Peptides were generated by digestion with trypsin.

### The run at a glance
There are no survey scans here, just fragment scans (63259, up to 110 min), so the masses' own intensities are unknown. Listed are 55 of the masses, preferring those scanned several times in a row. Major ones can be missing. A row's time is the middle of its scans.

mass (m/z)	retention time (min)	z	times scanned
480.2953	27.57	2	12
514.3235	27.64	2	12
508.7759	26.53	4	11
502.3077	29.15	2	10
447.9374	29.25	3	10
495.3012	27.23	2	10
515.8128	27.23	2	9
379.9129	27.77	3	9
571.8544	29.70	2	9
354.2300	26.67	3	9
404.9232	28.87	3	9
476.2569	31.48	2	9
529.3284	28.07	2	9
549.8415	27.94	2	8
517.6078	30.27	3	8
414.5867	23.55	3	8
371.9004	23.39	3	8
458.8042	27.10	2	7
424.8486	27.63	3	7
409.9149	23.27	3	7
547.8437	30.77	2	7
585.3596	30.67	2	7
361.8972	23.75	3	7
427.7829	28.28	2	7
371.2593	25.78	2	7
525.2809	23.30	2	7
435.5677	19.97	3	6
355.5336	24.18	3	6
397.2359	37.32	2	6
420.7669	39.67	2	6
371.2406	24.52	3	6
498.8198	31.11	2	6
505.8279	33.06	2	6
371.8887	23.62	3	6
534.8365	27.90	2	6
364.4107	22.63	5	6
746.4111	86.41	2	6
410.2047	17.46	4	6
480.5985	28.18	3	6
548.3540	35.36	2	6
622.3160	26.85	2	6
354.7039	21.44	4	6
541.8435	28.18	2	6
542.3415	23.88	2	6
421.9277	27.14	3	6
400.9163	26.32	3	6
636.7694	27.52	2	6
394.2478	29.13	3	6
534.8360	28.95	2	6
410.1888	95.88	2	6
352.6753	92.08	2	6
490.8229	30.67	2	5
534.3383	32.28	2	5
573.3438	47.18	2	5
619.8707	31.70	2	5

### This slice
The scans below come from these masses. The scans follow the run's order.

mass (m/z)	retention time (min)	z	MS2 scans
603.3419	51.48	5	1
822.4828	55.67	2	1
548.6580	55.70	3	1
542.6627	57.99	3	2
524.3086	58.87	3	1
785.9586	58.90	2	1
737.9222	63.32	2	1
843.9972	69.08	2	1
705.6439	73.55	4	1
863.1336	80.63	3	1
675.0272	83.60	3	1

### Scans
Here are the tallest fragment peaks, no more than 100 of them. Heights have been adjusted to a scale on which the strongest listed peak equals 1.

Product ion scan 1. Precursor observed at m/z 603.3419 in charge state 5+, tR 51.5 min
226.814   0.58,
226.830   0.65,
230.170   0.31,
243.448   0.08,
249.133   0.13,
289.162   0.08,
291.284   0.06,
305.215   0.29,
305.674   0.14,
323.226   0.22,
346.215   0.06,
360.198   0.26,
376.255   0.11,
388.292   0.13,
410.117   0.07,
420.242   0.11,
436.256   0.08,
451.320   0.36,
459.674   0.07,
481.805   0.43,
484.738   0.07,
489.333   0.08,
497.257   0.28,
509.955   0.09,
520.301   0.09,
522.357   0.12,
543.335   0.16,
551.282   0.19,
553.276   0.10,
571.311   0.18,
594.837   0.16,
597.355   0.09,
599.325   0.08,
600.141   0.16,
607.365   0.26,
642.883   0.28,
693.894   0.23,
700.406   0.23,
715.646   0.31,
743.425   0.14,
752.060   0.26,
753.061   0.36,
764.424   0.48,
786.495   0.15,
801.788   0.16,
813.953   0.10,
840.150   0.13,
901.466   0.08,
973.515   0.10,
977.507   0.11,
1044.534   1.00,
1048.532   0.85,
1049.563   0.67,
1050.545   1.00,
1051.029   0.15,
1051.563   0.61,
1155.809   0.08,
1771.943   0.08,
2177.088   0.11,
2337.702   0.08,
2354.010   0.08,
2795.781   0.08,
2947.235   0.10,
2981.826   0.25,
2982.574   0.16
Explained peaks:
289.162 y3+
360.198 y4+
497.257 y5+
249.133 y5++
305.674 y6++
693.894 y10++
743.425 y11++
543.335 b7++
607.365 b8++
642.883 b9++
764.424 b11++
813.953 b12++
801.788 b16+++
305.215 intact tag
Peptide call: [+304.2071]-LVDRPTVQANEVSK[+304.2071]QELHAGGR
ID confidence: very likely

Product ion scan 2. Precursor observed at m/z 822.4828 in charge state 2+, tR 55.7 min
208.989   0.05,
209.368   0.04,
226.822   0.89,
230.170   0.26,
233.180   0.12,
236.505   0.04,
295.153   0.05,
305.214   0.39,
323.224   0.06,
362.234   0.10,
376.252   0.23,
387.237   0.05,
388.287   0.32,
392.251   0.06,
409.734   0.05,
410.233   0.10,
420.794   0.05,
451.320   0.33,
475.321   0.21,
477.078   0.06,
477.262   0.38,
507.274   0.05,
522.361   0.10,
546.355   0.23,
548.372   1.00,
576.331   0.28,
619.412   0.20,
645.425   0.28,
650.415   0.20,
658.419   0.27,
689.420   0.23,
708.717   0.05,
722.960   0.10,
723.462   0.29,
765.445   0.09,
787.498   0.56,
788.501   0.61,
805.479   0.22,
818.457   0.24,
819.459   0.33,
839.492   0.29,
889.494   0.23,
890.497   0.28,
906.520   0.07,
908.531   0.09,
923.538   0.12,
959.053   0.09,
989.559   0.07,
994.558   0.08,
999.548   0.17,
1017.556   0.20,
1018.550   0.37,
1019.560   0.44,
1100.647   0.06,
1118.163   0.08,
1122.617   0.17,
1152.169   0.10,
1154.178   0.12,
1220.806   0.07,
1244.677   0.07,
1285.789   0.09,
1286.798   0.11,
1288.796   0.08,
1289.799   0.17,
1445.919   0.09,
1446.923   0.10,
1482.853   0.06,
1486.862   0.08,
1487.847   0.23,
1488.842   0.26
Explained peaks:
451.320 y1+
522.361 y2+
650.415 y3+
765.445 y4+
999.548 y6+
376.252 b1+
475.321 b2+
546.355 b3+
645.425 b4+
994.558 b7+
1122.617 b8+
818.457 y5-H2O+
819.459 y5-NH3+
409.734 y5-H2O++
410.233 y5-NH3++
576.331 y8-H2O++
305.214 intact tag
Peptide call: [+304.2071]-AVAVYADQAK[+304.2071]
ID confidence: near certain
Likely co-fragmented peptide: [+304.2071]-GDVLEAQPGAK[+304.2071]PAAPK[+304.2071] (3+, m/z 821.16): b2+ 477.262, y2+ 548.372, y3+ 619.412, b4+ 689.420, y5+ 787.498, b6+ 889.494, b7+ 1017.556

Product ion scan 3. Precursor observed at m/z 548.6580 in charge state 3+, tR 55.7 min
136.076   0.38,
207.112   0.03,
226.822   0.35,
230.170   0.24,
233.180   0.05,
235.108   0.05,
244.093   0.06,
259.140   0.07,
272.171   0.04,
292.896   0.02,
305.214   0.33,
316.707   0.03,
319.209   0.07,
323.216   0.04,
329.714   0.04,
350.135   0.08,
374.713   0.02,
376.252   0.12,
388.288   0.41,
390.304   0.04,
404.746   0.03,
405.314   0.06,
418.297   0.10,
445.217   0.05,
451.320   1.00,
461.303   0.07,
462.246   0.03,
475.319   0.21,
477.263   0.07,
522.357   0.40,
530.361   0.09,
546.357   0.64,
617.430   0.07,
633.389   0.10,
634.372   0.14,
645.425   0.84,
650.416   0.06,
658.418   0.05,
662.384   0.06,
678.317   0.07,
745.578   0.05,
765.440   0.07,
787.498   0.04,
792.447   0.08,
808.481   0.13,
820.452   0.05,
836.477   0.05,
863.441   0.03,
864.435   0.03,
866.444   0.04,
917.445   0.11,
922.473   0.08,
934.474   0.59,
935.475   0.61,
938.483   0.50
Same neutral mass as scan 2, in a different charge state and at about the same time. Recurring here: that scan's b1+, b2+, b3+, b4+, y1+, y2+, y3+ and y4+.
Explained peaks:
451.320 y1+
522.357 y2+
650.416 y3+
765.440 y4+
836.477 y5+
376.252 b1+
475.319 b2+
546.357 b3+
645.425 b4+
808.481 b5+
633.389 y3-NH3+
374.713 y4-NH3++
617.430 a4+
207.112 internal YA-CO
235.108 internal YA
244.093 internal DQ
350.135 internal YAD
136.076 imm. Y
305.214 intact tag
Peptide call: [+304.2071]-AVAVYADQAK[+304.2071]
ID confidence: near certain

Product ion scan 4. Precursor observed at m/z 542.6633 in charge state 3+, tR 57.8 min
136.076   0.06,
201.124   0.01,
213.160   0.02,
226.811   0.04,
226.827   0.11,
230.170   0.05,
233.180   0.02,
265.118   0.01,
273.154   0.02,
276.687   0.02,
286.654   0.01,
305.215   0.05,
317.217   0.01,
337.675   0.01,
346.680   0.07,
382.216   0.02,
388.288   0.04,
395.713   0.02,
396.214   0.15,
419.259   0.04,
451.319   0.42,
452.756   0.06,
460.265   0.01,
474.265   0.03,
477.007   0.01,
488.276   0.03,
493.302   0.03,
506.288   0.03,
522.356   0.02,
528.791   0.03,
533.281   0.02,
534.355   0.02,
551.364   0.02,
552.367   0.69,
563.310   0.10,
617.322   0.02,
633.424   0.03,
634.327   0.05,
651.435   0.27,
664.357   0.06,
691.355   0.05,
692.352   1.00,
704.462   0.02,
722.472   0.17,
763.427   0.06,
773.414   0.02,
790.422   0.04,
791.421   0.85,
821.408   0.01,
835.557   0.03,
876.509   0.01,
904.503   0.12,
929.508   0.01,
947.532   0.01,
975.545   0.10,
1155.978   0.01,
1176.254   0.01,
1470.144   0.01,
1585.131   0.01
Explained peaks:
451.319 y1+
552.367 y2+
276.687 y2++
651.435 y3+
722.472 y4+
835.557 y5+
419.259 b1+
506.288 b2+
563.310 b3+
692.352 b4+
791.421 b5+
904.503 b6+
975.545 b7+
534.355 y2-H2O+
633.424 y3-H2O+
317.217 y3-H2O++
704.462 y4-H2O+
488.276 b2-H2O+
773.414 b5-H2O+
664.357 a4+
763.427 a5+
876.509 a6+
201.124 internal VT
213.160 internal VL
305.215 intact tag
Peptide call: [+304.2071]-NSGEVLAVTK[+304.2071]
ID confidence: near certain

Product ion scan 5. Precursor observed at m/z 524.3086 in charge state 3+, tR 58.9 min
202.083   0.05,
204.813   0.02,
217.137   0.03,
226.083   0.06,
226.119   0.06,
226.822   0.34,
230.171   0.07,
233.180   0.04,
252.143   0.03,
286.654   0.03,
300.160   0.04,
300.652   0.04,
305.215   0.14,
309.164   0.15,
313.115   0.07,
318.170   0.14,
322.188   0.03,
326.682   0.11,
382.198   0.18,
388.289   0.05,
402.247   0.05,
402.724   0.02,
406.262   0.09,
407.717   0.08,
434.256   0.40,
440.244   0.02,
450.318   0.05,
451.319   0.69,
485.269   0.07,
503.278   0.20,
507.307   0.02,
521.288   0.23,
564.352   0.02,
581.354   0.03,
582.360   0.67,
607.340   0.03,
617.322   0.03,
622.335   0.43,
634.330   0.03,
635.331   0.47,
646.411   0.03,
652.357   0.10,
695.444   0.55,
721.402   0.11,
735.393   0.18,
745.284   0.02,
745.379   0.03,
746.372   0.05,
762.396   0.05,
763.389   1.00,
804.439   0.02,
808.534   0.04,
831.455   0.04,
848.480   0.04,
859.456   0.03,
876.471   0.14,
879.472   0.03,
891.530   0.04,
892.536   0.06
Explained peaks:
451.319 y1+
582.360 y2+
695.444 y3+
808.534 y4+
434.256 b1+
521.288 b2+
635.331 b3+
763.389 b4+
876.471 b5+
564.352 y2-H2O+
503.278 b2-H2O+
617.322 b3-H2O+
745.379 b4-H2O+
406.262 a1+
607.340 a3+
735.393 a4+
848.480 a5+
202.083 internal SN
305.215 intact tag
Peptide call: [+304.2071]-ESNQILMK[+304.2071]
ID confidence: near certain

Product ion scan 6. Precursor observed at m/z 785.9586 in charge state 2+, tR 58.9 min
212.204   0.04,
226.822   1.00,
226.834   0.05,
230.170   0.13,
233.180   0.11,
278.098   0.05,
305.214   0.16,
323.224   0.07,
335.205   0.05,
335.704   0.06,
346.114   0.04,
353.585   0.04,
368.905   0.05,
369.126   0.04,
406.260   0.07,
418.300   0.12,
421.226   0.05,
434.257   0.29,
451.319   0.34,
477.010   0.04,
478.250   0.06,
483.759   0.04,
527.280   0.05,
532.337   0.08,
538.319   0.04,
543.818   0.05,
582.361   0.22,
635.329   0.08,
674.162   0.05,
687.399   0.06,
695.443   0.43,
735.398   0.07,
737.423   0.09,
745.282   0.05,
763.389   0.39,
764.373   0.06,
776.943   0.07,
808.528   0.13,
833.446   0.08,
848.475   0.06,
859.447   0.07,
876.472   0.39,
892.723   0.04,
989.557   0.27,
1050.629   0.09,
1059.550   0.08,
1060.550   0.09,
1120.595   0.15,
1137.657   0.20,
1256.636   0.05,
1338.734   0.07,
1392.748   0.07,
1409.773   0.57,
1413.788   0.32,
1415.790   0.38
The same neutral mass as scan 5, at another charge and at about the same time. The peaks in common include that scan's b1+, b3+, b4+, b5+, y1+, y2+, y3+ and y4+.
Explained peaks:
451.319 y1+
582.361 y2+
695.443 y3+
808.528 y4+
1050.629 y6+
1137.657 y7+
434.257 b1+
635.329 b3+
763.389 b4+
876.472 b5+
989.557 b6+
1120.595 b7+
859.447 b5-NH3+
406.260 a1+
735.398 a4+
848.475 a5+
305.214 intact tag
Peptide call: [+304.2071]-ESNQILMK[+304.2071]
ID confidence: near certain

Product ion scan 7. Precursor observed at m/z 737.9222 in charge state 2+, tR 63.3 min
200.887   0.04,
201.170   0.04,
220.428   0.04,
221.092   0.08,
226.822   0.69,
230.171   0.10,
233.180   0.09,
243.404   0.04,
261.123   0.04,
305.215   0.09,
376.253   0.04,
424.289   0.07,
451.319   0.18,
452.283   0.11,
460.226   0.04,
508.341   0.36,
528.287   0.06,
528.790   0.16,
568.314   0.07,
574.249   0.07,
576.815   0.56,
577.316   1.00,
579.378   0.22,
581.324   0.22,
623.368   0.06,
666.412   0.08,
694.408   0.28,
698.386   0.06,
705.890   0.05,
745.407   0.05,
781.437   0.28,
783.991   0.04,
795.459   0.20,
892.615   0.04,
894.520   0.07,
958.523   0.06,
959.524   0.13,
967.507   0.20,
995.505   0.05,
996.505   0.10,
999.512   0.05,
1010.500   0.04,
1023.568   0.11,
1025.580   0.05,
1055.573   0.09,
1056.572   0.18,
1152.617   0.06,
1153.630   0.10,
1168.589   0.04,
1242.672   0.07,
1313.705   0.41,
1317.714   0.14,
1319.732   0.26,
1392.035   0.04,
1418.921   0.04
Explained peaks:
451.319 y1+
508.341 y2+
623.368 y3+
894.520 y6+
1023.568 y7+
452.283 b1+
581.324 b2+
694.408 b3+
781.437 b4+
967.507 b6+
424.289 a1+
666.412 a3+
305.215 intact tag
Peptide call: [+304.2071]-FEISADGK[+304.2071]
ID confidence: near certain

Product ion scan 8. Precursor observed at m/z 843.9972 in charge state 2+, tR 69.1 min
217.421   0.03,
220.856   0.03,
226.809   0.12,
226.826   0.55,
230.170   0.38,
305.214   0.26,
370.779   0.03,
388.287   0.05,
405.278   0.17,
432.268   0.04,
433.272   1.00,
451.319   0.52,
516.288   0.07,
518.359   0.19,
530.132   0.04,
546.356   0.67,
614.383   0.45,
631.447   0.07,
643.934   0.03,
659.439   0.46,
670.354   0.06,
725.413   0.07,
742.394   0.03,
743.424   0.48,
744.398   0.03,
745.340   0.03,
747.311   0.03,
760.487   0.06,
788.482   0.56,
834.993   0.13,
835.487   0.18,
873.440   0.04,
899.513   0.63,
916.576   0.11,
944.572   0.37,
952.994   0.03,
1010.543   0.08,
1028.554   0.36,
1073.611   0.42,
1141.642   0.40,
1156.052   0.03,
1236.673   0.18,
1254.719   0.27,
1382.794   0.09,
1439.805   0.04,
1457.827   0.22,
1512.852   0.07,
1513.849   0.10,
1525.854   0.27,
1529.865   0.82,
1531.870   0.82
Explained peaks:
451.319 y1+
614.383 y2+
743.424 y3+
899.513 y5+
1028.554 y6+
1141.642 y7+
1254.719 y8+
433.272 b1+
546.356 b2+
659.439 b3+
788.482 b4+
944.572 b6+
1073.611 b7+
1236.673 b8+
725.413 y3-H2O+
1010.543 y6-H2O+
405.278 a1+
518.359 a2+
631.447 a3+
760.487 a4+
916.576 a6+
834.993 precursor-H2O++
835.487 precursor-NH3++
305.214 intact tag
Peptide call: [+304.2071]-QILEGVEYK[+304.2071]
ID confidence: near certain

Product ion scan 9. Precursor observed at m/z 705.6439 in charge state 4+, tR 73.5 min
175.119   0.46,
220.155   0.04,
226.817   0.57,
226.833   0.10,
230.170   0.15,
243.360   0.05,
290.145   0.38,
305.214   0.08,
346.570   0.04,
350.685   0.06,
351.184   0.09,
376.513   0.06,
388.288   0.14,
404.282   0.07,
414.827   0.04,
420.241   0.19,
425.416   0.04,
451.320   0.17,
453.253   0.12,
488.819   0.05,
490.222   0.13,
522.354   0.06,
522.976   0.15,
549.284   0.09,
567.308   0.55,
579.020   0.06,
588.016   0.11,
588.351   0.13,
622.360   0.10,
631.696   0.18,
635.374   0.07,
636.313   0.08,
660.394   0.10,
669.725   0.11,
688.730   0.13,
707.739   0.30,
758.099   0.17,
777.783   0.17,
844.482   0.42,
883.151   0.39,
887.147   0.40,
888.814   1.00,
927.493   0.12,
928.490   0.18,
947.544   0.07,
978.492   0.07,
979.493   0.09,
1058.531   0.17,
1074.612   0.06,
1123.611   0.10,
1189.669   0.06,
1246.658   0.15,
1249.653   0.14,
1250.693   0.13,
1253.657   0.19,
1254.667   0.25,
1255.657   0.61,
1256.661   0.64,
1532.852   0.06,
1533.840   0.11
Explained peaks:
175.119 y1+
290.145 y2+
490.222 y4+
350.685 y6++
927.493 y9+
1058.531 y10+
420.241 b1+
549.284 b2+
636.313 b3+
453.253 b5++
567.308 b7++
588.016 b10+++
631.696 b11+++
305.214 intact tag
588.351 b10+++ iso1
Peptide call: [+304.2071]-DESIRLDK[+304.2071]PVMLGGPLAEDR
ID confidence: near certain

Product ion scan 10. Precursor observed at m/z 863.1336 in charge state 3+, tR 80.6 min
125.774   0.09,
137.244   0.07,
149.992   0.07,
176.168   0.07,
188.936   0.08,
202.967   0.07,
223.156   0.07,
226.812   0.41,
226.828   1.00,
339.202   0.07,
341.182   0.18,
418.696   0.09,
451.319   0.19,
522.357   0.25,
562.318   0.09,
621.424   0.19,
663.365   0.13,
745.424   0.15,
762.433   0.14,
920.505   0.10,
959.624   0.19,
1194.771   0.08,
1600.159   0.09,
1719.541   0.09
Explained peaks:
451.319 y1+
522.357 y2+
621.424 y3+
959.624 y6+
562.318 b3+
663.365 b4+
762.433 b5+
920.505 b7+
339.202 internal PLQ
Peptide call: [+304.2071]-EGATVTGLDM[+15.9949]GFEPLQVAK[+304.2071]
ID confidence: very likely

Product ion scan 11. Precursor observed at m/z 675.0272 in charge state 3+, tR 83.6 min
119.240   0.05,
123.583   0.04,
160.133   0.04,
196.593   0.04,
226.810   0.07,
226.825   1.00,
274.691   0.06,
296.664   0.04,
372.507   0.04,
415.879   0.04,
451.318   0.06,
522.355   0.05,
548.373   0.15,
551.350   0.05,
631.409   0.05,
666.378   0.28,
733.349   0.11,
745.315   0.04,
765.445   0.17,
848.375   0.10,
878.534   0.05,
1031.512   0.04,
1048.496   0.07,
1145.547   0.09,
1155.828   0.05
Explained peaks:
123.583 y2++
733.349 y7+
848.375 y8+
1048.496 y10+
1145.547 y11+
551.350 b2+
666.378 b3+
765.445 b4+
878.534 b5+
Peptide call: [+304.2071]-FVDVLPSIN[+0.9840]SGDEVAR
ID confidence: near certain

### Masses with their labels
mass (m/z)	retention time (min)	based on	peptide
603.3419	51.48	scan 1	[+304.2071]-LVDRPTVQANEVSK[+304.2071]QELHAGGR
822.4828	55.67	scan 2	[+304.2071]-AVAVYADQAK[+304.2071]
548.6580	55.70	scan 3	[+304.2071]-AVAVYADQAK[+304.2071]
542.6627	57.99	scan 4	[+304.2071]-NSGEVLAVTK[+304.2071]
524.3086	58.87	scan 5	[+304.2071]-ESNQILMK[+304.2071]
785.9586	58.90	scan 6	[+304.2071]-ESNQILMK[+304.2071]
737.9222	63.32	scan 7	[+304.2071]-FEISADGK[+304.2071]
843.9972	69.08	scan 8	[+304.2071]-QILEGVEYK[+304.2071]
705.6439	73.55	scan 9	[+304.2071]-DESIRLDK[+304.2071]PVMLGGPLAEDR
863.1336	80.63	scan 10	[+304.2071]-EGATVTGLDM[+15.9949]GFEPLQVAK[+304.2071]
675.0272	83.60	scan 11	[+304.2071]-FVDVLPSIN[+0.9840]SGDEVAR